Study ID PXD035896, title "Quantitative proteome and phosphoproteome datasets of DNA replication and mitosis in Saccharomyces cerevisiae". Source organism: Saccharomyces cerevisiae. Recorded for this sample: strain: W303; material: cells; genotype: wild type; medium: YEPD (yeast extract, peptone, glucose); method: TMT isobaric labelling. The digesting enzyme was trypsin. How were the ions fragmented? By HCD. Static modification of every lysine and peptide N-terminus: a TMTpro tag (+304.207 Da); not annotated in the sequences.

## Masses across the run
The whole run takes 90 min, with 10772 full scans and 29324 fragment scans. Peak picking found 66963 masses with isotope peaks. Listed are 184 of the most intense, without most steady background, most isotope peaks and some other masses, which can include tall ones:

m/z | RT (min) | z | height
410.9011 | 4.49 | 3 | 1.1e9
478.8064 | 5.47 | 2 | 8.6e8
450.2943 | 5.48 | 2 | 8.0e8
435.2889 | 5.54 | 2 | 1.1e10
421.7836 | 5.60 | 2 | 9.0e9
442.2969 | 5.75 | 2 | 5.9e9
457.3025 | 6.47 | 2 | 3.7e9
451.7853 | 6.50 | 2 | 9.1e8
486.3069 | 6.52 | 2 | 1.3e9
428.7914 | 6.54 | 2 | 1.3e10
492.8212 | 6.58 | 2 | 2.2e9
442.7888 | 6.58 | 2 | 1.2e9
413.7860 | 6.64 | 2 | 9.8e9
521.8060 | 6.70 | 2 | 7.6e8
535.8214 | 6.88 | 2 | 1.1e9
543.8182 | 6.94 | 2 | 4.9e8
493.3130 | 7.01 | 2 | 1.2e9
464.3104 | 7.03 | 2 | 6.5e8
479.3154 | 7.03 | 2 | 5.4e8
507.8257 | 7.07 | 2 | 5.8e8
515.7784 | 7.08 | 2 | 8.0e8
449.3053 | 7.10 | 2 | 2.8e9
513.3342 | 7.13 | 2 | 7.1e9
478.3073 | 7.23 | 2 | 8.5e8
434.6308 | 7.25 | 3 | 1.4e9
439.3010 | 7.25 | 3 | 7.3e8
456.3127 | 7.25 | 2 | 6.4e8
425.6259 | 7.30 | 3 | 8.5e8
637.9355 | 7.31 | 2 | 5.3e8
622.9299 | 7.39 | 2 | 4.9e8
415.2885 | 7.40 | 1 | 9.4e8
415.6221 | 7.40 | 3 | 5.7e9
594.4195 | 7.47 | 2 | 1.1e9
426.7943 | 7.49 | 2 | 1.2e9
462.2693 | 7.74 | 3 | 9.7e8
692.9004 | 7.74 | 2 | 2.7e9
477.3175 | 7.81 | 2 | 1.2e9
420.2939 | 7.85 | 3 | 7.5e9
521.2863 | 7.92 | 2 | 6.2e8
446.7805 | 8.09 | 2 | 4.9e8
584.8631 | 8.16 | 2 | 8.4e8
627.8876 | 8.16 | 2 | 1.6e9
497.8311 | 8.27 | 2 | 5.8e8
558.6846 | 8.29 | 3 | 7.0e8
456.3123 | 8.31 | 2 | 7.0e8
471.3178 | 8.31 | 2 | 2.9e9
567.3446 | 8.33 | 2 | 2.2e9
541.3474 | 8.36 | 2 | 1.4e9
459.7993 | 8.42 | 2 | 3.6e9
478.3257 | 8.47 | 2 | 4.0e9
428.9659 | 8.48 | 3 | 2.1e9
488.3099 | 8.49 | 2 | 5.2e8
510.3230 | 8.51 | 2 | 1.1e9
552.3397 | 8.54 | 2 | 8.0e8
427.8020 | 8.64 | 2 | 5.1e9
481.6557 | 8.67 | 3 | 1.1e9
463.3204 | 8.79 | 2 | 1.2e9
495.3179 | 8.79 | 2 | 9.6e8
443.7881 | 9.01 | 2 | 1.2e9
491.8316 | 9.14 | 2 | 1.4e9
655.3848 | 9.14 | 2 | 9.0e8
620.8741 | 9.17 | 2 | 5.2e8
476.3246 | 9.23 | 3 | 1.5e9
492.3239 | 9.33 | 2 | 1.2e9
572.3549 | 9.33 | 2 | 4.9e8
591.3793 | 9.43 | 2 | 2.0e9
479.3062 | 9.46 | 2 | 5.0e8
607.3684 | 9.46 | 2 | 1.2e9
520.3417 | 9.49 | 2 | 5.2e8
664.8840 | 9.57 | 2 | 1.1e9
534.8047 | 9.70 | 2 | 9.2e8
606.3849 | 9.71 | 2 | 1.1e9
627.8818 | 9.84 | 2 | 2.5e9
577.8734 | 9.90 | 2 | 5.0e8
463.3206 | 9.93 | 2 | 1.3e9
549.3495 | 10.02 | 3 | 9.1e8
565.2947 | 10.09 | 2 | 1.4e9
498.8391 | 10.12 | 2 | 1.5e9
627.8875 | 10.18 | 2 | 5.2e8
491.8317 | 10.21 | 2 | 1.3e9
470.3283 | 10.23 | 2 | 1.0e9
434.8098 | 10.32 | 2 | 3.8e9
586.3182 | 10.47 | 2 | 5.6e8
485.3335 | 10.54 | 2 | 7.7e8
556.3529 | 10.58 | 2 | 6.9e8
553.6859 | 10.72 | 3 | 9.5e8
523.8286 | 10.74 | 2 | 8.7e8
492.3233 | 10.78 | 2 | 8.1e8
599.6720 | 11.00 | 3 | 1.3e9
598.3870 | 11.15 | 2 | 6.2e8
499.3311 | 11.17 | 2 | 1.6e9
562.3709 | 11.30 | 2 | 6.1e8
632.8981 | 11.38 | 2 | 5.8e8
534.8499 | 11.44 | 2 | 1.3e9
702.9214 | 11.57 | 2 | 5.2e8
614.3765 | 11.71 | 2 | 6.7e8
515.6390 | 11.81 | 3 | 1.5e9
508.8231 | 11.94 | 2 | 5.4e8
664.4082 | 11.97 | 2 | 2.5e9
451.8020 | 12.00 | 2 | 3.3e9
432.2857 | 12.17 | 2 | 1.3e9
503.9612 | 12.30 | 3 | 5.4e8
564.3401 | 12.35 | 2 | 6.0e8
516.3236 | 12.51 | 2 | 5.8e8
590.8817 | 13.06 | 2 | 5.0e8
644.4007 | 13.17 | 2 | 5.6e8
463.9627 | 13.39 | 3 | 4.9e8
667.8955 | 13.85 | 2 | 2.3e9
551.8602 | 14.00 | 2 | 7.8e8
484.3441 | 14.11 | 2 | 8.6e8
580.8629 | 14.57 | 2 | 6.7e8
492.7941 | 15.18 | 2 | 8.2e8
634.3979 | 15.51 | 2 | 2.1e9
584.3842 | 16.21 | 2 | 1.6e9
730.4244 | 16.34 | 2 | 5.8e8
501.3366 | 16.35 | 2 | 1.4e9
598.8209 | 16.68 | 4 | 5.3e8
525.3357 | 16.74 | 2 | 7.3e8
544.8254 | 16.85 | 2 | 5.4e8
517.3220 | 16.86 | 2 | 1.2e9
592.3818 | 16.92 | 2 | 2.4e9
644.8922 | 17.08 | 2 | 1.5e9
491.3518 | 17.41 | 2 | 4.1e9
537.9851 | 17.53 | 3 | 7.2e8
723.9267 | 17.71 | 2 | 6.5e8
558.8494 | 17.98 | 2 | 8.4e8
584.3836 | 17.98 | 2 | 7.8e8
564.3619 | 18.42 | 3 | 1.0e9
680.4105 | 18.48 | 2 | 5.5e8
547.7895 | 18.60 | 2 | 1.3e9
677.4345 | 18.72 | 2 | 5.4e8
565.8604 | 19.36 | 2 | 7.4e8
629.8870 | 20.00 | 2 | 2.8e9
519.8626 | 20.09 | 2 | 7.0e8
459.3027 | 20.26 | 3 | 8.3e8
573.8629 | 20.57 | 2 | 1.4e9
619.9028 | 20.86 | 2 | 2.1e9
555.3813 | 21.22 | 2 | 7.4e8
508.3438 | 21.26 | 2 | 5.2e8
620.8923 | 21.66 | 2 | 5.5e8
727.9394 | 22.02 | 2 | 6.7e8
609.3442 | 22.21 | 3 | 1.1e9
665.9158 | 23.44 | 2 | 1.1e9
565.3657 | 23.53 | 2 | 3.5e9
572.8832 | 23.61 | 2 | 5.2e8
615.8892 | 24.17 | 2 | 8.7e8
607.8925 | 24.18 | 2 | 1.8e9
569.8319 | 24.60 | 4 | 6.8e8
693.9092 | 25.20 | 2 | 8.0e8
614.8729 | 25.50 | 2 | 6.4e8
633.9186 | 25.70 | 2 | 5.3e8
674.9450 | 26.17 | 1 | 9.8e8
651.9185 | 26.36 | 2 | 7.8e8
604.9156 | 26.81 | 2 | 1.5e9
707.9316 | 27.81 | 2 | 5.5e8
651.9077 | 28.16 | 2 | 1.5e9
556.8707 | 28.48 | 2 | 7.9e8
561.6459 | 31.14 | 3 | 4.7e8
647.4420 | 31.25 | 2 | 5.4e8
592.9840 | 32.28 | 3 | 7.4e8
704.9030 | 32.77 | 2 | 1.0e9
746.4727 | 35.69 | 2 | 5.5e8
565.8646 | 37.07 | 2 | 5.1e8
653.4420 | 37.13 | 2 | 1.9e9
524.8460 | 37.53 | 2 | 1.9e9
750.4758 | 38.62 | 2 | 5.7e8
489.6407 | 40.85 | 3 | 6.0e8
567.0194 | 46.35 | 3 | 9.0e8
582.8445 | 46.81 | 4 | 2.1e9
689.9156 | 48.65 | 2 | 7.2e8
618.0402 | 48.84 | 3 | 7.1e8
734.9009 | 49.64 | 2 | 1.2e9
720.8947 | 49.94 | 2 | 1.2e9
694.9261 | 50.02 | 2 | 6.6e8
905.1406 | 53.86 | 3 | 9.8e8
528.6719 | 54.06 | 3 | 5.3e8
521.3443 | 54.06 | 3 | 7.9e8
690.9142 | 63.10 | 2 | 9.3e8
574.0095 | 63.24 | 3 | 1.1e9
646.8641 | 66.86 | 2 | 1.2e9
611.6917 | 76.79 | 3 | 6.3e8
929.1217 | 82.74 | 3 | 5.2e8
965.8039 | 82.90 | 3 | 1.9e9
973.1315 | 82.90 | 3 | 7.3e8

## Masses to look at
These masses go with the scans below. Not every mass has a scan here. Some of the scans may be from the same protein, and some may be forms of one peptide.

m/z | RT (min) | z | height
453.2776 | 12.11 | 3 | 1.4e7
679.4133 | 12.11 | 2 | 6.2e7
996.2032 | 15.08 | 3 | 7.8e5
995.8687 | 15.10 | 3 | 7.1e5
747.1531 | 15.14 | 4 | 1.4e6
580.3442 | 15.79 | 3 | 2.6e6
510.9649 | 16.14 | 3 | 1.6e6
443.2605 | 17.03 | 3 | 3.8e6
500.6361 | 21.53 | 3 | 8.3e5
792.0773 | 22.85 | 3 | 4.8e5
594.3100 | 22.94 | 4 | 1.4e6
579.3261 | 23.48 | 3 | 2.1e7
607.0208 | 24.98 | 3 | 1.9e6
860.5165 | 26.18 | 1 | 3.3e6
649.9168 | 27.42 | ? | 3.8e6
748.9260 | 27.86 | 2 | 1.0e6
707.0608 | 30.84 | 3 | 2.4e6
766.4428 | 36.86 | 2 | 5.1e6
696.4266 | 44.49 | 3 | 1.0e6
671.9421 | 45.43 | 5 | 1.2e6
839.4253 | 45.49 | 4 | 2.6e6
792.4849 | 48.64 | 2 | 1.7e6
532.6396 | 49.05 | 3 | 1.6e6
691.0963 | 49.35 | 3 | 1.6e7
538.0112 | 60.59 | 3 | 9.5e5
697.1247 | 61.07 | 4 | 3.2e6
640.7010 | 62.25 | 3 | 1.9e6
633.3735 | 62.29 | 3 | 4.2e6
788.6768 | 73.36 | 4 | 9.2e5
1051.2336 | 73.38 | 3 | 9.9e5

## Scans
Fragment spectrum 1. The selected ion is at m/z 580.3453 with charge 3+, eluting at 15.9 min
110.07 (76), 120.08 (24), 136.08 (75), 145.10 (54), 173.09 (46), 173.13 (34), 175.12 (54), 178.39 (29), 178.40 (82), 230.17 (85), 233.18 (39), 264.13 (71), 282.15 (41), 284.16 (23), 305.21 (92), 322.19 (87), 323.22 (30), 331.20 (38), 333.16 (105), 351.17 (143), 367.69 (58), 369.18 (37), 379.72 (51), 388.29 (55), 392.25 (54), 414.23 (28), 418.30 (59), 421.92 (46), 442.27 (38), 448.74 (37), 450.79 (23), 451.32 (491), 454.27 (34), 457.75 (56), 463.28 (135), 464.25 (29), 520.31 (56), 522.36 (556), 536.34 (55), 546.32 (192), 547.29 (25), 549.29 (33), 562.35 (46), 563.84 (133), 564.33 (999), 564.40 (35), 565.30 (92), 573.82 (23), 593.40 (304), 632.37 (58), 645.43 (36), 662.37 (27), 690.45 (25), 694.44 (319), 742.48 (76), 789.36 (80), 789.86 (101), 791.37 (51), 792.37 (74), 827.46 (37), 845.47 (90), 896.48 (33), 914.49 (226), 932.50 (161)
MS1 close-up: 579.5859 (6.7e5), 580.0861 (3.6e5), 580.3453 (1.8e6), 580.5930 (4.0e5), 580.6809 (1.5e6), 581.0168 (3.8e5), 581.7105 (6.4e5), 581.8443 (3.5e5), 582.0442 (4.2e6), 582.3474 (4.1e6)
Candidate: SATPPSSITAAK, confident, 99%
Fragment ions: 145.10 -> internal-AT-CO; 173.09 -> internal-AT; 264.13 -> internal-PPS-H2O; 282.15 -> internal-PPS; 305.21 -> whole tag; 369.18 -> internal-PPSS; 392.25 -> b1; 451.32 -> y1; 463.28 -> b2; 522.36 -> y2; 536.34 -> a3; 546.32 -> b3-H2O; 564.33 -> b3; 593.40 -> y3; 694.44 -> y4; 827.46 -> b6-H2O; 845.47 -> b6; 914.49 -> b7-H2O; 932.50 -> b7

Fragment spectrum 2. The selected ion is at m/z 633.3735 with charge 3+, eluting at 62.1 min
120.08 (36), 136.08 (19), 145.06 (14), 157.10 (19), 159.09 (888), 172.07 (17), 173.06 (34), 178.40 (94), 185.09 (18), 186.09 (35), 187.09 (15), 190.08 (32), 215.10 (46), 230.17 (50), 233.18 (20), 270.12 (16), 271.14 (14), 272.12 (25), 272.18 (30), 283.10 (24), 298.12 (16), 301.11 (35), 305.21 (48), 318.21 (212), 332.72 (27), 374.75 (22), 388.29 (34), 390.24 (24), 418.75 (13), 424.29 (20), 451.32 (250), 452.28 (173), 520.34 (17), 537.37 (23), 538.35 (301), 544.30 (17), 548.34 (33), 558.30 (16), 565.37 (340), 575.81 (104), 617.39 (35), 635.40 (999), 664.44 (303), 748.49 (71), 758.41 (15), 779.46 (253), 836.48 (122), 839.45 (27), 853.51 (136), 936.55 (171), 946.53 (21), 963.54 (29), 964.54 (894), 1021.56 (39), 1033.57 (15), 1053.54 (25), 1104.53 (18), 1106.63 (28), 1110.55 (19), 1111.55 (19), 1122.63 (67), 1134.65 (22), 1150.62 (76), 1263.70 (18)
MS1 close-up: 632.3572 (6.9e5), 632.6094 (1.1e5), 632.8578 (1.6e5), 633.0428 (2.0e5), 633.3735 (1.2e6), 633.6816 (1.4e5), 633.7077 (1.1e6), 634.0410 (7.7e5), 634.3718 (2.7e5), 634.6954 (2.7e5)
Candidate: FIVDGQWLPSK, confident, 99%
Fragment ions: 120.08 -> imm F; 145.06 -> internal-DG-CO; 157.10 -> internal-PS-CO; 159.09 -> imm W; 173.06 -> internal-DG; 185.09 -> internal-PS; 186.09 -> internal-GQ; 215.10 -> internal-VD; 272.12 -> internal-VDG; 301.11 -> internal-DGQ; 305.21 -> whole tag; 318.21 -> y3++; 374.75 -> y4++; 424.29 -> a1; 451.32 -> y1; 452.28 -> b1; 520.34 -> y2-H2O; 537.37 -> a2; 538.35 -> y2; 565.37 -> b2; 617.39 -> y3-H2O; 635.40 -> y3; 664.44 -> b3; 748.49 -> y4; 779.46 -> b4; 836.48 -> b5; 936.55 -> a6; 946.53 -> b6-H2O; 964.54 -> b6; 1122.63 -> a7; 1150.62 -> b7; 1263.70 -> b8

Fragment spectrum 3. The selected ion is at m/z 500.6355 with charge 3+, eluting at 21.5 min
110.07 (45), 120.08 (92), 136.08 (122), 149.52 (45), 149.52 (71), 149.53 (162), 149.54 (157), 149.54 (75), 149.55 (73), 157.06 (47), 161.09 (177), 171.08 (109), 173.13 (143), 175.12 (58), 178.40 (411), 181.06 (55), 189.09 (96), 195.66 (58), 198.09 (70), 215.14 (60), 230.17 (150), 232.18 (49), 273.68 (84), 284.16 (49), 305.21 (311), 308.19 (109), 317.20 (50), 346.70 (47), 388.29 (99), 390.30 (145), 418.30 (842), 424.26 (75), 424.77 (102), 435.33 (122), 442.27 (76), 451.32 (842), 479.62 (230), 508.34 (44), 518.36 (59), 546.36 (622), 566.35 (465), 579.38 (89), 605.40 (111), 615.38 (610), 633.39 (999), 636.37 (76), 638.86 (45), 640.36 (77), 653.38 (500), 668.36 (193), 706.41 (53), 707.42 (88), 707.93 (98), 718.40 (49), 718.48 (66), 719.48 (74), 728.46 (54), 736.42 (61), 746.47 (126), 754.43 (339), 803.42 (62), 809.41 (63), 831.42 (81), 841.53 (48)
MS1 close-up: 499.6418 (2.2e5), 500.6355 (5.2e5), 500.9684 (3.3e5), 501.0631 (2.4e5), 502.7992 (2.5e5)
Candidate: LQSITSDK, confident, 99%
Fragment ions: 161.09 -> internal-TS-CO; 171.08 -> internal-TS-H2O; 189.09 -> internal-TS; 215.14 -> internal-IT; 305.21 -> whole tag; 390.30 -> a1; 418.30 -> b1; 451.32 -> y1; 518.36 -> a2; 546.36 -> b2; 566.35 -> y2; 605.40 -> a3; 615.38 -> b3-H2O; 633.39 -> b3; 653.38 -> y3; 718.48 -> a4; 728.46 -> b4-H2O; 736.42 -> y4-H2O; 746.47 -> b4; 754.43 -> y4

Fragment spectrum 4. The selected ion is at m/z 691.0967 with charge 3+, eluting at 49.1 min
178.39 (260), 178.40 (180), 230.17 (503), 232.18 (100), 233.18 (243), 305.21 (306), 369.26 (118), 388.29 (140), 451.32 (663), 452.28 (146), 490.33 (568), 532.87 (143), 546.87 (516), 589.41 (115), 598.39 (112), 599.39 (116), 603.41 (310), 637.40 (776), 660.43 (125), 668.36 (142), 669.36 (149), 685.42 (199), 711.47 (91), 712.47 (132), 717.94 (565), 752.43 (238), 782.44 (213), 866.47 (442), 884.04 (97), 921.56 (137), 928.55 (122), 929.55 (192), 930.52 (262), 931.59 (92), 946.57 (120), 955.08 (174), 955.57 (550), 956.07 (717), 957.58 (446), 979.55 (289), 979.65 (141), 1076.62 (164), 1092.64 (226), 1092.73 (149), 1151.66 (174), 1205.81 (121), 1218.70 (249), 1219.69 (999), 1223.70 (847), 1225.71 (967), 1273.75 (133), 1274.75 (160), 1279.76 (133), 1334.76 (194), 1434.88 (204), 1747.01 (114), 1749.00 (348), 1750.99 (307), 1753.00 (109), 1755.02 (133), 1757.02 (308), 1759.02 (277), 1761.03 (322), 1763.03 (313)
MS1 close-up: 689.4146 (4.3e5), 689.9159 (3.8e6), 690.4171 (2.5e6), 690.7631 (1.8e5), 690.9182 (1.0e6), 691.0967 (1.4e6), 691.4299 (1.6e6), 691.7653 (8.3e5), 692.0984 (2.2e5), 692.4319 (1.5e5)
Candidate: KIELLNDWK, confident, 99%
Fragment ions: 305.21 -> whole tag; 369.26 -> b1++; 451.32 -> y1; 490.33 -> b3++; 546.87 -> b4++; 603.41 -> b5++; 637.40 -> y2; 660.43 -> b6++; 685.42 -> prec-NH3+++; 717.94 -> b7++; 752.43 -> y3; 866.47 -> y4; 979.55 -> y5; 979.65 -> b3; 1092.64 -> y6; 1092.73 -> b4; 1205.81 -> b5; 1334.76 -> y8; 1434.88 -> b7

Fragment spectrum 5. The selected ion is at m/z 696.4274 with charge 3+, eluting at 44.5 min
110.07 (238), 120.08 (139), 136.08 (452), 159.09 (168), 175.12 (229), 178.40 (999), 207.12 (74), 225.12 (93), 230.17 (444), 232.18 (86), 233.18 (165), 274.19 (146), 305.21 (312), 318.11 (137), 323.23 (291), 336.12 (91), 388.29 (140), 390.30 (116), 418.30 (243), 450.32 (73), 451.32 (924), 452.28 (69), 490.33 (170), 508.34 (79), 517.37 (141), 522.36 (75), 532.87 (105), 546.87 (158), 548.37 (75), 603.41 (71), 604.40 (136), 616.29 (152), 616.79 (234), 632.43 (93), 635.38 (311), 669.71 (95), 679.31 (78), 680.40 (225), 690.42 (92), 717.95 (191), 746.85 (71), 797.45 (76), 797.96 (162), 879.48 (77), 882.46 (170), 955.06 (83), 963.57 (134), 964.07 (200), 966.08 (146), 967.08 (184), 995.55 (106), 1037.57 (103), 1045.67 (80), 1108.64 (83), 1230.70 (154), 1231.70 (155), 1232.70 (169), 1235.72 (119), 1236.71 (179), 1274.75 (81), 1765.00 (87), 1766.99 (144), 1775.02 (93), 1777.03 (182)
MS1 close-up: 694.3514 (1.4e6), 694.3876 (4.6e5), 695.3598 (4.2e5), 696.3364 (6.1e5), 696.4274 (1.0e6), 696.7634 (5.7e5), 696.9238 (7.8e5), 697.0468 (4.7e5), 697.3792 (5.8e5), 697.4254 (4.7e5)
Against scan 4, this peptide measures about 15.99 Da heavier. Shared peaks include that scan's b3++, b4++, b5++, b7++ and y1. Shifted by that mass: scan 4's y4 to 882.46, y5 to 995.55, y6 to 1108.64.
Candidate: KIELLNDW(+15.99)K, fairly confident, 90%
Fragment ions: 159.09 -> imm W; 305.21 -> whole tag; 451.32 -> y1; 490.33 -> b3++; 546.87 -> b4++; 603.41 -> b5++; 635.38 -> y2-H2O; 690.42 -> prec-H2O+++; 717.95 -> b7++; 882.46 -> y4; 995.55 -> y5; 1108.64 -> y6

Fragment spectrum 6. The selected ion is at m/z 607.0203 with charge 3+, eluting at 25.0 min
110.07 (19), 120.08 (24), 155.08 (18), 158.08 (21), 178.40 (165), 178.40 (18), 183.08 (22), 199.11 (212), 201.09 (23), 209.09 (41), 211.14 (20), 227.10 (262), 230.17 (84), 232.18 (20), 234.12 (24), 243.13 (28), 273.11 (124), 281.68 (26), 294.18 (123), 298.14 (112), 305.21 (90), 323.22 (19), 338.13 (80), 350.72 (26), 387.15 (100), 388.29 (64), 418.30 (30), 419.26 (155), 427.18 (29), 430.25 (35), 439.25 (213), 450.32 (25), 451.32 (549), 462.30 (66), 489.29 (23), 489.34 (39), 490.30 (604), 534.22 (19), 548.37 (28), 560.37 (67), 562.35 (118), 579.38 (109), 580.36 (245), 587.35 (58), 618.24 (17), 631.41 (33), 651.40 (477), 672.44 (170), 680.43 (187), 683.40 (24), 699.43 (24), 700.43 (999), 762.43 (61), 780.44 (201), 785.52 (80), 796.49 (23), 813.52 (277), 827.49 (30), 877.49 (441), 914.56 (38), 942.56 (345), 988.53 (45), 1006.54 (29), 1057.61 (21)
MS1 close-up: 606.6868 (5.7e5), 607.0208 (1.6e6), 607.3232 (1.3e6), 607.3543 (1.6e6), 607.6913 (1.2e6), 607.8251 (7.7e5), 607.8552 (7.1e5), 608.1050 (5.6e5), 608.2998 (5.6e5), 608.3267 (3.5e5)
Candidate: NAPLIEPEAEK, confident, 99%
Fragment ions: 183.08 -> internal-EA-H2O; 199.11 -> internal-EP-CO; 201.09 -> internal-EA; 209.09 -> internal-EP-H2O; 211.14 -> internal-PL; 227.10 -> internal-EP; 243.13 -> internal-IE; 281.68 -> y2-H2O++; 298.14 -> internal-PEA; 305.21 -> whole tag; 419.26 -> b1; 427.18 -> internal-EPEA; 430.25 -> y5-H2O++; 439.25 -> y5++; 451.32 -> y1; 462.30 -> a2; 490.30 -> b2; 562.35 -> y2-H2O; 580.36 -> y2; 587.35 -> b3; 651.40 -> y3; 672.44 -> a4; 683.40 -> b4-NH3; 700.43 -> b4; 762.43 -> y4-H2O; 780.44 -> y4; 785.52 -> a5; 796.49 -> b5-NH3; 813.52 -> b5; 877.49 -> y5; 914.56 -> a6; 942.56 -> b6; 988.53 -> y6-H2O; 1006.54 -> y6

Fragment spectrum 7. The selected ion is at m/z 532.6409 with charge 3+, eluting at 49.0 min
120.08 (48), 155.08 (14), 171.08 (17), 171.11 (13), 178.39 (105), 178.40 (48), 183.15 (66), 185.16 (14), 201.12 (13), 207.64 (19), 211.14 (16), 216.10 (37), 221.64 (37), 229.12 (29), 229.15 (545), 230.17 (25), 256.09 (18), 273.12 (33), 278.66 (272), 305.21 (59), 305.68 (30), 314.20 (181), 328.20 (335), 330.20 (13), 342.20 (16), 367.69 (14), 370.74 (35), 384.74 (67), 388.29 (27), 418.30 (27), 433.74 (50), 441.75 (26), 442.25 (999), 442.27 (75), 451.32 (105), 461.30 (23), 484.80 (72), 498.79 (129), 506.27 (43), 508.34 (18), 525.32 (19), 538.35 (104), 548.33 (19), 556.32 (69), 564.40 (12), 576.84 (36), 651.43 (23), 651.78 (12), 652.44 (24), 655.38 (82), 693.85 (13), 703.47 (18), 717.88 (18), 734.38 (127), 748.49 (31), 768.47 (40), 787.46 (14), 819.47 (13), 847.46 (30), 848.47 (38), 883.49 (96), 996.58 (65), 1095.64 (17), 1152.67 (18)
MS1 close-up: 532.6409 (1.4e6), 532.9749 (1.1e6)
Candidate: HNVIDLVGNTPL, confident, 99%
Fragment ions: 201.12 -> internal-ID-CO; 211.14 -> y2-H2O; 216.10 -> internal-NT; 221.64 -> b1++; 229.12 -> internal-ID; 229.15 -> y2; 273.12 -> internal-GNT; 278.66 -> b2++; 305.21 -> whole tag; 328.20 -> b3++; 330.20 -> y3; 342.20 -> internal-IDL; 384.74 -> b4++; 433.74 -> b5-NH3++; 442.25 -> b5++; 442.27 -> b1; 498.79 -> b6++; 548.33 -> b7++; 556.32 -> b2; 576.84 -> b8++; 655.38 -> b3; 768.47 -> b4; 883.49 -> b5; 996.58 -> b6; 1095.64 -> b7; 1152.67 -> b8

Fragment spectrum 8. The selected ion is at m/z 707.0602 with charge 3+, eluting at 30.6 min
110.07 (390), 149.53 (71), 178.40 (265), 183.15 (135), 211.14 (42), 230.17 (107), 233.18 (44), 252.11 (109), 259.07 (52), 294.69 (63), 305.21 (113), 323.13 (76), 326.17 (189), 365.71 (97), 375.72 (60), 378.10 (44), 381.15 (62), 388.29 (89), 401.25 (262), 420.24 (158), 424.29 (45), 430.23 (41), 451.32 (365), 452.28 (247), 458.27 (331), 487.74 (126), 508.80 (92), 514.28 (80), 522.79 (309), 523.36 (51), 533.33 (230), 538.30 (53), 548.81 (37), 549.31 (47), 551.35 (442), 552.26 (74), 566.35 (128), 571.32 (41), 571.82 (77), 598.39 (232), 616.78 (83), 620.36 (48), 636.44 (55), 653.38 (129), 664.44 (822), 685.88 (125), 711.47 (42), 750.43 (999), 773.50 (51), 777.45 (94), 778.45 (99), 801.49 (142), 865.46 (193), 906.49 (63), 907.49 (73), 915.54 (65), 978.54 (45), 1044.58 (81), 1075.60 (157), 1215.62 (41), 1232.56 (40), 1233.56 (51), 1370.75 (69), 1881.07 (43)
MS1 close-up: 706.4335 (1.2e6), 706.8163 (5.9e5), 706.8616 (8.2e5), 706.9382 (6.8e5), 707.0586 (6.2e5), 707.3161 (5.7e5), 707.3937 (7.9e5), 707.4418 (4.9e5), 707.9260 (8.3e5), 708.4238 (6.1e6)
Candidate: FVIHNEPIDPSDK, confident, 99%
Fragment ions: 110.07 -> imm H; 183.15 -> internal-PI-CO; 211.14 -> internal-PI; 252.11 -> internal-HN; 305.21 -> whole tag; 326.17 -> internal-PID; 375.72 -> y4++; 381.15 -> internal-HNE; 401.25 -> b4++; 424.29 -> a1; 451.32 -> y1; 452.28 -> b1; 458.27 -> b5++; 514.28 -> b6-NH3++; 522.79 -> b6++; 523.36 -> a2; 538.30 -> y7++; 551.35 -> b2; 566.35 -> y2; 571.32 -> b7++; 636.44 -> a3; 653.38 -> y3; 664.44 -> b3; 750.43 -> y4; 773.50 -> a4; 801.49 -> b4; 865.46 -> y5; 915.54 -> b5; 978.54 -> y6; 1044.58 -> b6; 1075.60 -> y7

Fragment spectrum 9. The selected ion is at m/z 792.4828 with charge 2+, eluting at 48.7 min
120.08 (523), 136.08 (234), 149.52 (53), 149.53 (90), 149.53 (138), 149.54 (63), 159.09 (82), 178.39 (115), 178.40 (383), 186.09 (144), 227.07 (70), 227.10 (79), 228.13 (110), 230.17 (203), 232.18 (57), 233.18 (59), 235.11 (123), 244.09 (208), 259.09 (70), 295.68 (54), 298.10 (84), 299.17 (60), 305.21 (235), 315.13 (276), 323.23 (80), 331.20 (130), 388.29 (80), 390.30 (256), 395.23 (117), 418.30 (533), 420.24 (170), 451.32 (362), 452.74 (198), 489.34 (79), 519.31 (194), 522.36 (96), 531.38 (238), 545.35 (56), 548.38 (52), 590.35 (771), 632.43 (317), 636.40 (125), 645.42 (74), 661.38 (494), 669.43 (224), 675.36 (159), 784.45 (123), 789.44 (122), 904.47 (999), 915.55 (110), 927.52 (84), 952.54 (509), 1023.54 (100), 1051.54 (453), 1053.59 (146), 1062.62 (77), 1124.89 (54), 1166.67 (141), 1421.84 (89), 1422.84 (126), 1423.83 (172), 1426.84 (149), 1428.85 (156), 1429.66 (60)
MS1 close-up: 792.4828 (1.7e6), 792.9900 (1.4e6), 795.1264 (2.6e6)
Candidate: ILTPADFAK, fairly confident, 90%
Fragment ions: 120.08 -> imm F; 305.21 -> whole tag; 390.30 -> a1; 418.30 -> b1; 451.32 -> y1; 522.36 -> y2; 531.38 -> b2; 632.43 -> b3; 669.43 -> y3; 784.45 -> y4; 915.55 -> b6; 952.54 -> y6; 1053.59 -> y7; 1062.62 -> b7; 1166.67 -> y8

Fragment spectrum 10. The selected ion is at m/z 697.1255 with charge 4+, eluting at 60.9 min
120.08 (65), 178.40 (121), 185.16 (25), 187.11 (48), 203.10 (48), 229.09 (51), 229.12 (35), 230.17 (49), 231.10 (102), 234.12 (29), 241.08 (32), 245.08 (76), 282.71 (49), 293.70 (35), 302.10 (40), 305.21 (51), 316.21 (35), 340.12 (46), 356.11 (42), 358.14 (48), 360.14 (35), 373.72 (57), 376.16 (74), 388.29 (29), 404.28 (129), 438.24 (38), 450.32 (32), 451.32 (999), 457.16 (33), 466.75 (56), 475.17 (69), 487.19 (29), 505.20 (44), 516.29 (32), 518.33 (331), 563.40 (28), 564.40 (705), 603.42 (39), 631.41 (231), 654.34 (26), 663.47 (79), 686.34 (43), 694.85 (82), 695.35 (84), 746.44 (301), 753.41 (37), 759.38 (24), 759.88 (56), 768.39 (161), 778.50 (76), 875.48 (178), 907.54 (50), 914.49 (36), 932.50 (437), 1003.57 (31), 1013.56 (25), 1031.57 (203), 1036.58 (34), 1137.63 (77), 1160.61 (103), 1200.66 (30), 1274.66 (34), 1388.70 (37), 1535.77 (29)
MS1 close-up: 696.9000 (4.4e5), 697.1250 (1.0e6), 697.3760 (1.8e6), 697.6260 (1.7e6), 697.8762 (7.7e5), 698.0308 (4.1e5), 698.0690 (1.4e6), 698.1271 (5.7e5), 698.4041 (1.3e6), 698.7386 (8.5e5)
Candidate: VNIDEGVENNFITEEDVIK, confident, 99%
Fragment ions: 120.08 -> imm F; 203.10 -> internal-TE-CO; 229.09 -> internal-NN; 229.12 -> internal-ID; 231.10 -> internal-TE; 245.08 -> internal-DE; 282.71 -> y2++; 302.10 -> internal-DEG; 305.21 -> whole tag; 340.12 -> internal-ENN-H2O; 358.14 -> internal-ENN; 360.14 -> internal-TEE; 376.16 -> internal-NNF; 404.28 -> b1; 451.32 -> y1; 475.17 -> internal-TEED; 505.20 -> internal-ENNF; 518.33 -> b2; 564.40 -> y2; 603.42 -> a3; 631.41 -> b3; 663.47 -> y3; 746.44 -> b4; 778.50 -> y4; 875.48 -> b5; 907.54 -> y5; 914.49 -> b6-H2O; 932.50 -> b6; 1003.57 -> a7; 1013.56 -> b7-H2O; 1031.57 -> b7; 1036.58 -> y6; 1137.63 -> y7; 1160.61 -> b8; 1274.66 -> b9; 1388.70 -> b10; 1535.77 -> b11

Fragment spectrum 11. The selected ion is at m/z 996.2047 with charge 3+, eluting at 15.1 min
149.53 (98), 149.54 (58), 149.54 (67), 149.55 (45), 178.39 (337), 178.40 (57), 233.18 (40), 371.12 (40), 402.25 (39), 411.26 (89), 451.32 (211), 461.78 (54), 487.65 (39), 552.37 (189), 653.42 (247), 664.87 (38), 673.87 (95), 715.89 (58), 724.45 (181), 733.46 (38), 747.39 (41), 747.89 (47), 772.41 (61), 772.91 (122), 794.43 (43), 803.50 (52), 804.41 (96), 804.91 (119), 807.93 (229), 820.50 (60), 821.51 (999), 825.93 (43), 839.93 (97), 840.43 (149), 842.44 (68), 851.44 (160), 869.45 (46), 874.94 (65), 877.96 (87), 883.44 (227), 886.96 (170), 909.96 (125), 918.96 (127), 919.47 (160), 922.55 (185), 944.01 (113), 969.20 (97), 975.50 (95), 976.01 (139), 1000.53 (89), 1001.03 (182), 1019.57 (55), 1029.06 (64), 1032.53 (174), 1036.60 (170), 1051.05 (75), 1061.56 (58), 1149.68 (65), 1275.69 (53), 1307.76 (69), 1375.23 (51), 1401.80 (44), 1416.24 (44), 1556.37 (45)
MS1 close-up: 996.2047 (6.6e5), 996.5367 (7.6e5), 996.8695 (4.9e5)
Candidate: SNRPTITGGSAM(+15.99)NASALNTPATTK picked at isotope +1, confident, 99%
Fragment ions: 402.25 -> y5-H2O++; 411.26 -> y5++; 451.32 -> y1; 461.78 -> y6++; 552.37 -> y2; 653.42 -> y3; 664.87 -> b11-H2O++; 673.87 -> b11++; 724.45 -> y4; 747.39 -> b12++; 747.89 -> b12++ M+1; 803.50 -> y5-H2O; 804.41 -> b13++; 804.91 -> b13++ M+1; 821.51 -> y5; 839.93 -> b14++; 840.43 -> b14++ M+1; 883.44 -> b15++; 909.96 -> b16-H2O++; 918.96 -> b16++; 919.47 -> y16-NH3++; 922.55 -> y6; 975.50 -> b17++; 976.01 -> b17++ M+1; 1019.57 -> y7-NH3; 1032.53 -> b18++; 1036.60 -> y7; 1149.68 -> y8; 1275.69 -> b10; 1307.76 -> y10

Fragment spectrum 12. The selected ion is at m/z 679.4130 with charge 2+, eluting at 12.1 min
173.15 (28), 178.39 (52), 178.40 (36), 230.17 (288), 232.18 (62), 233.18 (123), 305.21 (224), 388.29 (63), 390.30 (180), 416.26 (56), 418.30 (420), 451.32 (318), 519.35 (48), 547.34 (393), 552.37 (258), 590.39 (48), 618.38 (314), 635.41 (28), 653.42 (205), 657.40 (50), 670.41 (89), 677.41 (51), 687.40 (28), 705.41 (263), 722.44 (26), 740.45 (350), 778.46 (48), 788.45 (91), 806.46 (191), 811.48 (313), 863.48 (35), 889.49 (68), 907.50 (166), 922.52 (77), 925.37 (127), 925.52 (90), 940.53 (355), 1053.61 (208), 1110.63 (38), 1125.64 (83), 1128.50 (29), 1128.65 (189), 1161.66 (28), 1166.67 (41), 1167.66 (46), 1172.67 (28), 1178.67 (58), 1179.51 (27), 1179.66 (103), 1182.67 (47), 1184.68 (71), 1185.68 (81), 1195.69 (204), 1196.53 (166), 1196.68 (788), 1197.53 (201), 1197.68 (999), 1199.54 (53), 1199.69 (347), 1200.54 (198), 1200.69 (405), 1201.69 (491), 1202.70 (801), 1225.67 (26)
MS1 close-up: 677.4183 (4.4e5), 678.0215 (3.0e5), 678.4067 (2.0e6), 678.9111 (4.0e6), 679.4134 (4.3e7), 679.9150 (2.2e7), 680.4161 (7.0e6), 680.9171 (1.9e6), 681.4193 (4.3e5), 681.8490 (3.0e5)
Candidate: LEASTTK, confident, 99%
Fragment ions: 305.21 -> whole tag; 390.30 -> a1; 418.30 -> b1; 451.32 -> y1; 519.35 -> a2; 547.34 -> b2; 552.37 -> y2; 590.39 -> a3; 618.38 -> b3; 635.41 -> y3-H2O; 653.42 -> y3; 670.41 -> prec-H2O++; 677.41 -> a4; 687.40 -> b4-H2O; 705.41 -> b4; 722.44 -> y4-H2O; 740.45 -> y4; 778.46 -> a5; 788.45 -> b5-H2O; 806.46 -> b5; 811.48 -> y5; 889.49 -> b6-H2O; 907.50 -> b6; 922.52 -> y6-H2O; 940.53 -> y6

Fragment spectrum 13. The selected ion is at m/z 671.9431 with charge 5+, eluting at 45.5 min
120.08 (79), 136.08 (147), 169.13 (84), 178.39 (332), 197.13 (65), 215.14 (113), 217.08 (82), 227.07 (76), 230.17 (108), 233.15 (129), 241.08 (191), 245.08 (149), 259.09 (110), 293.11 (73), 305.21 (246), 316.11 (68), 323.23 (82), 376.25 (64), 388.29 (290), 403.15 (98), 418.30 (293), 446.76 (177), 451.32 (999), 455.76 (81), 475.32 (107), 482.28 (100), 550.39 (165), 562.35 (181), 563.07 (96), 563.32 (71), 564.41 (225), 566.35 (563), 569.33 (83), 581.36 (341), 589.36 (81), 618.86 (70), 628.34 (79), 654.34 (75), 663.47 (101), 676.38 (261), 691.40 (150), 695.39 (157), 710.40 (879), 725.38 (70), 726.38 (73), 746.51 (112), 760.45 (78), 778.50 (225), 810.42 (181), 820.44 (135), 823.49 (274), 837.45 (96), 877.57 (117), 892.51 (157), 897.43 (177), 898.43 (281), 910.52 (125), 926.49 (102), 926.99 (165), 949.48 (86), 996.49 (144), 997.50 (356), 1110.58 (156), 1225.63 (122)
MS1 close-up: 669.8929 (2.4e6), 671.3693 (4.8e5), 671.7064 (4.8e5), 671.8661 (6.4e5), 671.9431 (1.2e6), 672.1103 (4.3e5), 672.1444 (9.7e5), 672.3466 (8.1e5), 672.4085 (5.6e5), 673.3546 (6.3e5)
Candidate: LYELSAEDLEKEEEEEDEDK picked at isotope +1, confident, 99%
Fragment ions: 136.08 -> imm Y; 305.21 -> whole tag; 316.11 -> internal-AED; 403.15 -> internal-SAED; 418.30 -> b1; 451.32 -> y1; 566.35 -> y2; 581.36 -> b2; 691.40 -> internal-EKE; 695.39 -> y3; 710.40 -> b3; 810.42 -> y4; 820.44 -> internal-EKEE; 823.49 -> b4; 892.51 -> b5-H2O; 910.52 -> b5; 1225.63 -> b8

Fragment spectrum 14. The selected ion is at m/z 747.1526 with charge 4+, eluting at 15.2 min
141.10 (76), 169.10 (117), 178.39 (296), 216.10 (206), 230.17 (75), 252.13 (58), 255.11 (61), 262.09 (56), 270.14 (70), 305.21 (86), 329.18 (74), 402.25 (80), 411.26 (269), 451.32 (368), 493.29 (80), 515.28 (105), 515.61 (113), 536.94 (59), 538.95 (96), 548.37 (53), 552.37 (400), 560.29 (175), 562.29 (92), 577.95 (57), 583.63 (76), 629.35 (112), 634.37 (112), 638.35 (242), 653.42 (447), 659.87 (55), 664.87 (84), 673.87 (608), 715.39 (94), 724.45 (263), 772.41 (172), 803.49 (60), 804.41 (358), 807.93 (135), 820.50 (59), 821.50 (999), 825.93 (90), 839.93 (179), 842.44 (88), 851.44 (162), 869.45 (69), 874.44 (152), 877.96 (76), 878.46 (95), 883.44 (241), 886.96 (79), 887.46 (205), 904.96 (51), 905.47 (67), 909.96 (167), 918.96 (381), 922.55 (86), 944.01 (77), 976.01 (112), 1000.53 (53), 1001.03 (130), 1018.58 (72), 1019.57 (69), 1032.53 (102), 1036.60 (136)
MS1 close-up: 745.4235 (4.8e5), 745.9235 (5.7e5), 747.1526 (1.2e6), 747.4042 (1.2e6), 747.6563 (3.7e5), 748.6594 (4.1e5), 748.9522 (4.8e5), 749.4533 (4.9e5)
Candidate: SNRPTITGGSAM(+15.99)NASALNTPATTK, confident, 99%
Fragment ions: 141.10 -> internal-PA-CO; 169.10 -> internal-PA; 216.10 -> internal-NT; 252.13 -> internal-TPA-H2O; 262.09 -> internal-M(+15.99)N; 270.14 -> internal-TPA; 305.21 -> whole tag; 329.18 -> internal-LNT; 402.25 -> y5-H2O++; 411.26 -> y5++; 451.32 -> y1; 552.37 -> y2; 629.35 -> b10-H2O++; 638.35 -> b10++; 653.42 -> y3; 664.87 -> b11-H2O++; 673.87 -> b11++; 724.45 -> y4; 803.49 -> y5-H2O; 804.41 -> b13++; 821.50 -> y5; 839.93 -> b14++; 874.44 -> b15-H2O++; 883.44 -> b15++; 909.96 -> b16-H2O++; 918.96 -> b16++; 922.55 -> y6; 1018.58 -> y7-H2O; 1019.57 -> y7-NH3; 1032.53 -> b18++; 1036.60 -> y7

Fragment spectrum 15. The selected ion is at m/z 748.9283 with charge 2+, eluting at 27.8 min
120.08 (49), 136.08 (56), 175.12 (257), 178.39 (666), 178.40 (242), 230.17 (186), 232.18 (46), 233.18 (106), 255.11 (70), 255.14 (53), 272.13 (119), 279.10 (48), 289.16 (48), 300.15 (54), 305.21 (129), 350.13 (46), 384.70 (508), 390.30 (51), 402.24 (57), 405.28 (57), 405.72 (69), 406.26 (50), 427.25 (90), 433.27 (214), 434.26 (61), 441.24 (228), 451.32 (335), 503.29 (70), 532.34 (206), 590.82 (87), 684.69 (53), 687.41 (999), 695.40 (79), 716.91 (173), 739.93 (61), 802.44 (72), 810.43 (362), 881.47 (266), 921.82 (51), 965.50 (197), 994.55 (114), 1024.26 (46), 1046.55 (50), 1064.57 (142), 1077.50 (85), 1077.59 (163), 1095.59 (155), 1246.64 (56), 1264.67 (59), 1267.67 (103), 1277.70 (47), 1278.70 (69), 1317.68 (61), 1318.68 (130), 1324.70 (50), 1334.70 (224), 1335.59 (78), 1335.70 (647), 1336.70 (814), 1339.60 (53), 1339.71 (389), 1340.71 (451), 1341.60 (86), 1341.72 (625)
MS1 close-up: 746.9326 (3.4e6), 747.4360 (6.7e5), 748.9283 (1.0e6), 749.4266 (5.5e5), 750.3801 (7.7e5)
Candidate: QVYDALTLNR, fairly confident, 90%
Fragment ions: 136.08 -> imm Y; 175.12 -> y1; 272.13 -> y2-NH3; 289.16 -> y2; 300.15 -> internal-DAL; 305.21 -> whole tag; 350.13 -> internal-YDA; 402.24 -> y3; 405.28 -> a1; 433.27 -> b1; 503.29 -> y4; 532.34 -> b2; 687.41 -> y6; 695.40 -> b3; 802.44 -> y7; 810.43 -> b4; 881.47 -> b5; 965.50 -> y8; 994.55 -> b6; 1046.55 -> y9-H2O; 1064.57 -> y9; 1077.59 -> b7-H2O; 1095.59 -> b7

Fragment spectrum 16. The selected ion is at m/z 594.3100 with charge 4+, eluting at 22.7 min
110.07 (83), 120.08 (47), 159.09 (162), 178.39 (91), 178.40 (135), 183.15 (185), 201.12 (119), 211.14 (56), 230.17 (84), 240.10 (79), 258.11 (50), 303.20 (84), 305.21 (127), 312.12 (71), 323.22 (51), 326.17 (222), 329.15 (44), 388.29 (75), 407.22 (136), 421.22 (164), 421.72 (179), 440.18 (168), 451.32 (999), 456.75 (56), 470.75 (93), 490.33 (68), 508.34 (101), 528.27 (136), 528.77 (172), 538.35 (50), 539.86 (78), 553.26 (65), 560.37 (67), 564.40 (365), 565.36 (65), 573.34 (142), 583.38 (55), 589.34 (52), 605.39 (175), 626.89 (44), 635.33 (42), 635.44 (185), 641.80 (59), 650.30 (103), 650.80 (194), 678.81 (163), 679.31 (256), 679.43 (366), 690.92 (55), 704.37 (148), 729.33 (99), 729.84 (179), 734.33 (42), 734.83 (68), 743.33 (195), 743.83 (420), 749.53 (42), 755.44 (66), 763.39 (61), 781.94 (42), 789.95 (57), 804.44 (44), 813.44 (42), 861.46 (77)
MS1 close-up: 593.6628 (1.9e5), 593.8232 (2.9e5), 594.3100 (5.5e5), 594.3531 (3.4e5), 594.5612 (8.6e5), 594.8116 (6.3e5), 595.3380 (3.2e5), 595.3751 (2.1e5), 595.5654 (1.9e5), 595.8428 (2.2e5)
Candidate: FHDHVDEDGEPIDIK, confident, 99%
Fragment ions: 110.07 -> imm H; 120.08 -> imm F; 305.21 -> whole tag; 326.17 -> internal-PID; 421.22 -> b4++; 451.32 -> y1; 470.75 -> b5++; 528.27 -> b6++; 528.77 -> b6++ M+1; 564.40 -> y2; 589.34 -> b2; 650.30 -> b8++; 678.81 -> b9++; 679.31 -> b9++ M+1; 679.43 -> y3; 704.37 -> b3; 734.33 -> b10-H2O++; 734.83 -> b10-H2O++ M+1; 743.33 -> b10++

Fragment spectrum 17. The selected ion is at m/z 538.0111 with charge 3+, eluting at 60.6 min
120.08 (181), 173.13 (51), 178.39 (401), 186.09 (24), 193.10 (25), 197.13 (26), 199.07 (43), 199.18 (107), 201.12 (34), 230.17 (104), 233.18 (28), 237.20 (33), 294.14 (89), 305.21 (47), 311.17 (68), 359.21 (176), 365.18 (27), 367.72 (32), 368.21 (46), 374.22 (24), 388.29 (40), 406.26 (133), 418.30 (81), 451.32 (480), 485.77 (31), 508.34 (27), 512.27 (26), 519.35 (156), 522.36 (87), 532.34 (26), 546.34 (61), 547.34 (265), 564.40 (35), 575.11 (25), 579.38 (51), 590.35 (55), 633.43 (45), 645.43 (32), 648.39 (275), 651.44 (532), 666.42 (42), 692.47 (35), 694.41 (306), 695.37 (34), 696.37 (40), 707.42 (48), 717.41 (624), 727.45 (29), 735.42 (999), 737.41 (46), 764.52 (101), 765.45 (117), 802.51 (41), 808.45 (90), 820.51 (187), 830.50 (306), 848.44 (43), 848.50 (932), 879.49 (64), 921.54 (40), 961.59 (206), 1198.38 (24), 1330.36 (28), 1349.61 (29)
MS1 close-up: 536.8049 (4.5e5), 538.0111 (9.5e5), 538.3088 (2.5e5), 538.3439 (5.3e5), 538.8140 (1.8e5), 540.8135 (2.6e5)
Candidate: TLESLILSK, confident, 98%
Fragment ions: 173.13 -> internal-SL-CO; 201.12 -> internal-SL; 305.21 -> whole tag; 406.26 -> b1; 451.32 -> y1; 519.35 -> b2; 547.34 -> y7++; 633.43 -> y3-H2O; 648.39 -> b3; 651.44 -> y3; 707.42 -> a4; 717.41 -> b4-H2O; 735.42 -> b4; 764.52 -> y4; 820.51 -> a5; 830.50 -> b5-H2O; 848.50 -> b5; 961.59 -> b6

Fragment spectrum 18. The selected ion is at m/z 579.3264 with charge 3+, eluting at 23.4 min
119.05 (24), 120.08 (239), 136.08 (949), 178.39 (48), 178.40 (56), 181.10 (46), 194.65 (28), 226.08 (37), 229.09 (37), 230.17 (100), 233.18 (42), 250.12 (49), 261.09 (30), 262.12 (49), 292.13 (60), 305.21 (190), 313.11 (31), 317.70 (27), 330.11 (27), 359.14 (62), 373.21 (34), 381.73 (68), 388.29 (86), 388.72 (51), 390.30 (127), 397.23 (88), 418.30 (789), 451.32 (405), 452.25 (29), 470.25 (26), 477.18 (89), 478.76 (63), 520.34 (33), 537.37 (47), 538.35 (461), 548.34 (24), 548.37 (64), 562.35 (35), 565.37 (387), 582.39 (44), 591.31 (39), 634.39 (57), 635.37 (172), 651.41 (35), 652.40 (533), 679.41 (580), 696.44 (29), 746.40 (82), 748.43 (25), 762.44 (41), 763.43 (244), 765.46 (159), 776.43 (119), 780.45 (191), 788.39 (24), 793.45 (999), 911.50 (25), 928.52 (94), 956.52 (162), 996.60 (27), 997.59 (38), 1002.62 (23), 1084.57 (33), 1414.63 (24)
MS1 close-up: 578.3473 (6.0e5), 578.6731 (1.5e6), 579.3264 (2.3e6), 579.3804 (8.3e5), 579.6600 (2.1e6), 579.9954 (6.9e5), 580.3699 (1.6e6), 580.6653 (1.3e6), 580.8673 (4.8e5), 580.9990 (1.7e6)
Candidate: LFNNYQNSK, confident, 99%
Fragment ions: 120.08 -> imm F; 136.08 -> imm Y; 229.09 -> internal-NN; 262.12 -> internal-FN; 292.13 -> internal-YQ; 305.21 -> whole tag; 317.70 -> y3-H2O++; 381.73 -> y4-H2O++; 390.30 -> a1; 418.30 -> b1; 451.32 -> y1; 520.34 -> y2-H2O; 537.37 -> a2; 538.35 -> y2; 565.37 -> b2; 634.39 -> y3-H2O; 635.37 -> y3-NH3; 651.41 -> a3; 652.40 -> y3; 679.41 -> b3; 762.44 -> y4-H2O; 763.43 -> y4-NH3; 765.46 -> a4; 776.43 -> b4-NH3; 780.45 -> y4; 793.45 -> b4; 928.52 -> a5; 956.52 -> b5; 1084.57 -> b6

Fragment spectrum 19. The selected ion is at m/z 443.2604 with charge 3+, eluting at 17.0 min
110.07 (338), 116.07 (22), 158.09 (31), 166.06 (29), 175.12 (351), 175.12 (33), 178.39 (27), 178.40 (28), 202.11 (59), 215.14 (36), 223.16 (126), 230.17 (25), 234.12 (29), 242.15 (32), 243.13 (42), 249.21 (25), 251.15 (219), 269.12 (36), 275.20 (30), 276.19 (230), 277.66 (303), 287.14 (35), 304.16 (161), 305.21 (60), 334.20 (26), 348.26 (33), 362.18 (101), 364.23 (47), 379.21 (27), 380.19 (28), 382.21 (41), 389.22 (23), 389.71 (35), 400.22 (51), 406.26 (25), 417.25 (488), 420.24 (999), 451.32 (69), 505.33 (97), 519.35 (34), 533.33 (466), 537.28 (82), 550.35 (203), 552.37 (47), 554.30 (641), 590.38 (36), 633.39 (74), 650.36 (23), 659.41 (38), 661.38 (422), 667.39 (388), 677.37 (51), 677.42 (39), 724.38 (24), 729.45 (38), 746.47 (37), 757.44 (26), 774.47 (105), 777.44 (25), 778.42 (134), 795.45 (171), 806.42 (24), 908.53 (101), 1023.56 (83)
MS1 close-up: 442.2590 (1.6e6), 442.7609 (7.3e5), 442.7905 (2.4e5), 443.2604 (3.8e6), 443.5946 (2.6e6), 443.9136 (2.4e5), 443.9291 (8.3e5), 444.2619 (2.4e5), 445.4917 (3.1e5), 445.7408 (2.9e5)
Candidate: DIQLHLER, confident, 99%
Fragment ions: 110.07 -> imm H; 158.09 -> y1-NH3; 175.12 -> y1; 215.14 -> internal-LE-CO; 223.16 -> internal-LH-CO; 242.15 -> internal-IQ; 243.13 -> internal-LE; 251.15 -> internal-LH; 277.66 -> y4++; 287.14 -> y2-NH3; 304.16 -> y2; 305.21 -> whole tag; 334.20 -> y5++; 362.18 -> internal-HLE-H2O; 364.23 -> internal-LHL; 379.21 -> internal-QLH; 380.19 -> internal-HLE; 389.22 -> y6-H2O++; 389.71 -> y6-NH3++; 400.22 -> y3-NH3; 417.25 -> y3; 420.24 -> b1; 505.33 -> a2; 533.33 -> b2; 537.28 -> y4-NH3; 554.30 -> y4; 633.39 -> a3; 650.36 -> y5-NH3; 661.38 -> b3; 667.39 -> y5; 746.47 -> a4; 757.44 -> b4-NH3; 774.47 -> b4; 777.44 -> y6-H2O; 778.42 -> y6-NH3; 795.45 -> y6; 908.53 -> y7

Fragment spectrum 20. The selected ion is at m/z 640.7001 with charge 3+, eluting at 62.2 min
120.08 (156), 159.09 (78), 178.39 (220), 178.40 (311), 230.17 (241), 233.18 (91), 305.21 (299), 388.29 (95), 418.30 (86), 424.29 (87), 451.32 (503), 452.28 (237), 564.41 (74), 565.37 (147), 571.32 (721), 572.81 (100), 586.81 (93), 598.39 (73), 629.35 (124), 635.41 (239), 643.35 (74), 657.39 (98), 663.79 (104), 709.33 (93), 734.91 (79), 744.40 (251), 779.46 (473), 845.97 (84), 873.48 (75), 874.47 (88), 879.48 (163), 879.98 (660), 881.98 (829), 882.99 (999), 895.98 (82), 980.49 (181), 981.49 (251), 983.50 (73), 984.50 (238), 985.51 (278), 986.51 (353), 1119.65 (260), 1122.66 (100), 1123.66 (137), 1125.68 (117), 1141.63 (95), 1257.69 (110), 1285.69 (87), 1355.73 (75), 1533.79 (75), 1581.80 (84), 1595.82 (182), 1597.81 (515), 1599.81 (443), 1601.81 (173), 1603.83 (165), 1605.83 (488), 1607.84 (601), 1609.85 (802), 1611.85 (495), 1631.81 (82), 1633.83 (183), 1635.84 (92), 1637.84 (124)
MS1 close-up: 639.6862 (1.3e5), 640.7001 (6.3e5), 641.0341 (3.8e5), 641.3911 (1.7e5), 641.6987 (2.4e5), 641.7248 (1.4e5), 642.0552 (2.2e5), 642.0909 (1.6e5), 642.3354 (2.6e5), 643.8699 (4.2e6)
Candidate: unknown

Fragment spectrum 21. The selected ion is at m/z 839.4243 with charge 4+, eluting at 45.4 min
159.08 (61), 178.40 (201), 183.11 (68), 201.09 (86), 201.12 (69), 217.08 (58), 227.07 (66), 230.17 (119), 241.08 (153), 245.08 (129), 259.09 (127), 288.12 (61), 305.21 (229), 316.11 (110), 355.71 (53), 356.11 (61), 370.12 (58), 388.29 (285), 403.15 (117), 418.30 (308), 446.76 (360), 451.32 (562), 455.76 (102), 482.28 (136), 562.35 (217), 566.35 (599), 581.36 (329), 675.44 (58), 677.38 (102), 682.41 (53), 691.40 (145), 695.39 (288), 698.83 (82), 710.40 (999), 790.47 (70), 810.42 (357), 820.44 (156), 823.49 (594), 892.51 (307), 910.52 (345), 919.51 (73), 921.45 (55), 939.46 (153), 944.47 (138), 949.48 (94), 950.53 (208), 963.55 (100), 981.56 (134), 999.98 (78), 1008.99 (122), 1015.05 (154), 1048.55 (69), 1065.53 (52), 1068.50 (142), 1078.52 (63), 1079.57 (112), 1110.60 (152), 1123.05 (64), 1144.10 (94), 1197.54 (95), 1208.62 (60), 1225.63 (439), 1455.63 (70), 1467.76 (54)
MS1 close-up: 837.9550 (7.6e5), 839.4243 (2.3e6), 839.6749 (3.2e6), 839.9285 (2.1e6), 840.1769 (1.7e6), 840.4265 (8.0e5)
Candidate: LYELSAEDLEKEEEEEDEDK, confident, 99%
Fragment ions: 159.08 -> internal-SA; 183.11 -> internal-LS-H2O; 201.09 -> internal-AE; 201.12 -> internal-LS; 217.08 -> internal-ED-CO; 227.07 -> internal-ED-H2O; 241.08 -> internal-EE-H2O; 245.08 -> internal-ED; 259.09 -> internal-EE; 288.12 -> internal-SAE; 305.21 -> whole tag; 316.11 -> internal-AED; 403.15 -> internal-SAED; 418.30 -> b1; 451.32 -> y1; 562.35 -> internal-EK; 566.35 -> y2; 581.36 -> b2; 675.44 -> internal-LEK; 677.38 -> y3-H2O; 682.41 -> a3; 691.40 -> internal-EKE; 695.39 -> y3; 710.40 -> b3; 790.47 -> internal-DLEK; 810.42 -> y4; 820.44 -> internal-EKEE; 823.49 -> b4; 892.51 -> b5-H2O; 910.52 -> b5; 921.45 -> y5-H2O; 939.46 -> y5; 944.47 -> y10++; 950.53 -> b11++; 963.55 -> b6-H2O; 981.56 -> b6; 999.98 -> y11-H2O++; 1008.99 -> y11++; 1015.05 -> b12++; 1065.53 -> y12++; 1068.50 -> y6; 1079.57 -> b13++; 1110.60 -> b7; 1123.05 -> y13++; 1144.10 -> b14++; 1197.54 -> y7; 1208.62 -> b15++; 1225.63 -> b8; 1455.63 -> y9; 1467.76 -> b10

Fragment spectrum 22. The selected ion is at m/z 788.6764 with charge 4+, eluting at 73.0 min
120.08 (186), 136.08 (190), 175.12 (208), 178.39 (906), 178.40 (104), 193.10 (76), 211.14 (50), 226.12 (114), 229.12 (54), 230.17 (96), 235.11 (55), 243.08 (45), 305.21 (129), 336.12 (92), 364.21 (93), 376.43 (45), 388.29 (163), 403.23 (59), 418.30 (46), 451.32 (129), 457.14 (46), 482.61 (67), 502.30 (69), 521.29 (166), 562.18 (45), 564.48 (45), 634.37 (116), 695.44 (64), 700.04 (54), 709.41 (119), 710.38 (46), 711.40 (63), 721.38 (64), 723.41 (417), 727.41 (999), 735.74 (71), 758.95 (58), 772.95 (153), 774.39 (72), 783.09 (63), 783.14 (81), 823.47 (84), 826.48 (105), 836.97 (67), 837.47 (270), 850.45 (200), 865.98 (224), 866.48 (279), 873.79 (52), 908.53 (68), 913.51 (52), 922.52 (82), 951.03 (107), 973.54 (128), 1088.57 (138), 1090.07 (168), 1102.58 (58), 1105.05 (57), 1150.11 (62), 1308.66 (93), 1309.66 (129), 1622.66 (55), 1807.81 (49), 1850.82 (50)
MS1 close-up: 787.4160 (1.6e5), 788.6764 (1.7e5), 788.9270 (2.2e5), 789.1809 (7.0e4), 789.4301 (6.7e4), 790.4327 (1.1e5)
Candidate: TDITDYKVEGIGYDFVPQVLDR, confident, 99%
Fragment ions: 120.08 -> imm F; 136.08 -> imm Y; 175.12 -> y1; 226.12 -> internal-PQ; 229.12 -> internal-DI; 305.21 -> whole tag; 336.12 -> internal-GYD; 364.21 -> y6++; 403.23 -> y3; 502.30 -> y4; 521.29 -> b2; 634.37 -> b3; 695.44 -> internal-YKV; 710.38 -> y6-NH3; 711.40 -> internal-DYK; 723.41 -> b7++; 727.41 -> y6; 772.95 -> b8++; 826.48 -> y7; 837.47 -> b9++; 850.45 -> b5; 865.98 -> b10++; 866.48 -> b10++ M+1; 913.51 -> b11-H2O++; 922.52 -> b11++; 951.03 -> b12++; 973.54 -> y8; 1088.57 -> y9; 1090.07 -> b14++; 1308.66 -> y11; 1309.66 -> y11 M+1

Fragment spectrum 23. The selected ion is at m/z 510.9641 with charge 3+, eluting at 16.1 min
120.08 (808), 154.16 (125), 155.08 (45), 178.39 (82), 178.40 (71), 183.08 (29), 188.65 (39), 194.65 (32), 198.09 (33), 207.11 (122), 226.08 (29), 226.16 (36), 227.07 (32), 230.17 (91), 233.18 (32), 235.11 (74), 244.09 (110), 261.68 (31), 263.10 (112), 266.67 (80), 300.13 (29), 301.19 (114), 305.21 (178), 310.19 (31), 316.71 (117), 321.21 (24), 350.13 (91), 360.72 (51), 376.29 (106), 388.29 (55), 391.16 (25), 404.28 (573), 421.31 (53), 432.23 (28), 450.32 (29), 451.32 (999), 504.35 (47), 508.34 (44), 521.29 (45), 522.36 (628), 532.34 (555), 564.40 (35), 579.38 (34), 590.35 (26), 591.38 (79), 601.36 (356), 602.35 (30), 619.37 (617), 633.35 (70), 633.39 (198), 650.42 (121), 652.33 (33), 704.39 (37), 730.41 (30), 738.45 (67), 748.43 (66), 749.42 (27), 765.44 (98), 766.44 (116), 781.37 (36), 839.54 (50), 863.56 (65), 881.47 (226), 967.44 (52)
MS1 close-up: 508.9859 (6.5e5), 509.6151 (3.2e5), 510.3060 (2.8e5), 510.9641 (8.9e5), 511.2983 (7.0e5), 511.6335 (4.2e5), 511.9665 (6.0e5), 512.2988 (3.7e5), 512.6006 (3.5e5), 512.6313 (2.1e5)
Candidate: VQSFDQAK, confident, 99%
Fragment ions: 120.08 -> imm F; 207.11 -> internal-SF-CO; 226.16 -> y1++; 235.11 -> internal-SF; 244.09 -> internal-DQ; 261.68 -> y2++; 263.10 -> internal-FD; 305.21 -> whole tag; 350.13 -> internal-SFD; 376.29 -> a1; 391.16 -> internal-FDQ; 404.28 -> b1; 451.32 -> y1; 504.35 -> a2; 522.36 -> y2; 532.34 -> b2; 591.38 -> a3; 601.36 -> b3-H2O; 602.35 -> b3-NH3; 619.37 -> b3; 633.39 -> y3-NH3; 650.42 -> y3; 738.45 -> a4; 748.43 -> b4-H2O; 749.42 -> b4-NH3; 765.44 -> y4; 766.44 -> b4; 881.47 -> b5

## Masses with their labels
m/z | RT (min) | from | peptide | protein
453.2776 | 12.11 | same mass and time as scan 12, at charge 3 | LEASTTK | CYS4
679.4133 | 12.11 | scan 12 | LEASTTK | CYS4
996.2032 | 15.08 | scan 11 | SNRPTITGGSAM(+15.99)NASALNTPATTK picked at isotope +1 | TAF12
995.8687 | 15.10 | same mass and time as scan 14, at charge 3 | SNRPTITGGSAM(+15.99)NASALNTPATTK | TAF12
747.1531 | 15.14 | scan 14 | SNRPTITGGSAM(+15.99)NASALNTPATTK | TAF12
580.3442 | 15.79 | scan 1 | SATPPSSITAAK | CRN1
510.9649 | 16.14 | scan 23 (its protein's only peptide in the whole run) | VQSFDQAK | RGM1 (rests on one peptide)
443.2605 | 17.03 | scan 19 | DIQLHLER | TAF12
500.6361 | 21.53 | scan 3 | LQSITSDK | TAF12
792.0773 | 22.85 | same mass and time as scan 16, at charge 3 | FHDHVDEDGEPIDIK | CRN1
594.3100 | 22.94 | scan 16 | FHDHVDEDGEPIDIK | CRN1
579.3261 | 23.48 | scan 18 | LFNNYQNSK | TAF12
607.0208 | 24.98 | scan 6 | NAPLIEPEAEK | MDG1
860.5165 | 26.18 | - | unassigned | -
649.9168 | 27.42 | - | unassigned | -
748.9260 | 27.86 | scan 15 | QVYDALTLNR | TAF12
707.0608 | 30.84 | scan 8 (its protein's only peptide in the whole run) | FVIHNEPIDPSDK | FAA4 (rests on one peptide)
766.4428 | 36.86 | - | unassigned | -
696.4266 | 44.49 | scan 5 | KIELLNDW(+15.99)K | TAF12
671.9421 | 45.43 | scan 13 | LYELSAEDLEKEEEEEDEDK picked at isotope +1 | MDG1
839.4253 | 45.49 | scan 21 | LYELSAEDLEKEEEEEDEDK | MDG1
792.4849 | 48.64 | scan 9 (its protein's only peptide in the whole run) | ILTPADFAK | SDA1 (rests on one peptide)
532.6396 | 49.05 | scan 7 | HNVIDLVGNTPL | CYS4
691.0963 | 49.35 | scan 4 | KIELLNDWK | TAF12
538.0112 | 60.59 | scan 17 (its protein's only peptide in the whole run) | TLESLILSK | YPP1 (rests on one peptide)
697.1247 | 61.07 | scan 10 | VNIDEGVENNFITEEDVIK | MDG1
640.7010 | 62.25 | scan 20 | unassigned | -
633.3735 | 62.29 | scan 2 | FIVDGQWLPSK | MDG1
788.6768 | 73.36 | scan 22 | TDITDYKVEGIGYDFVPQVLDR | CYS4
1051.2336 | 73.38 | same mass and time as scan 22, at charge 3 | TDITDYKVEGIGYDFVPQVLDR | CYS4

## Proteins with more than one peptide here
- Scans 1 and 16: 2 peptides of Coronin-like protein (CRN1, Q06440). These scans cover residues 117-131 and 573-584 of its 651 residues.
- Scans 2, 6, 10, 13 and 21: 4 peptides of Signal transduction protein MDG1 (MDG1, P53885). These scans cover residues 61-71, 75-93, 114-124 and 229-248 of its 366 residues.
- Scans 3, 4, 5, 11, 14, 15, 18 and 19: 6 peptides of SAGA complex/transcription factor TFIID complex subunit TAF12 (TAF12, Q03761). These scans cover residues 74-83, 196-204, 213-221, 380-403, 477-484 and 514-521 of its 539 residues.
- Scans 7, 12 and 22: 3 peptides of Cystathionine beta-synthase (CYS4, P32582). These scans cover residues 12-23, 236-257 and 353-359 of its 507 residues.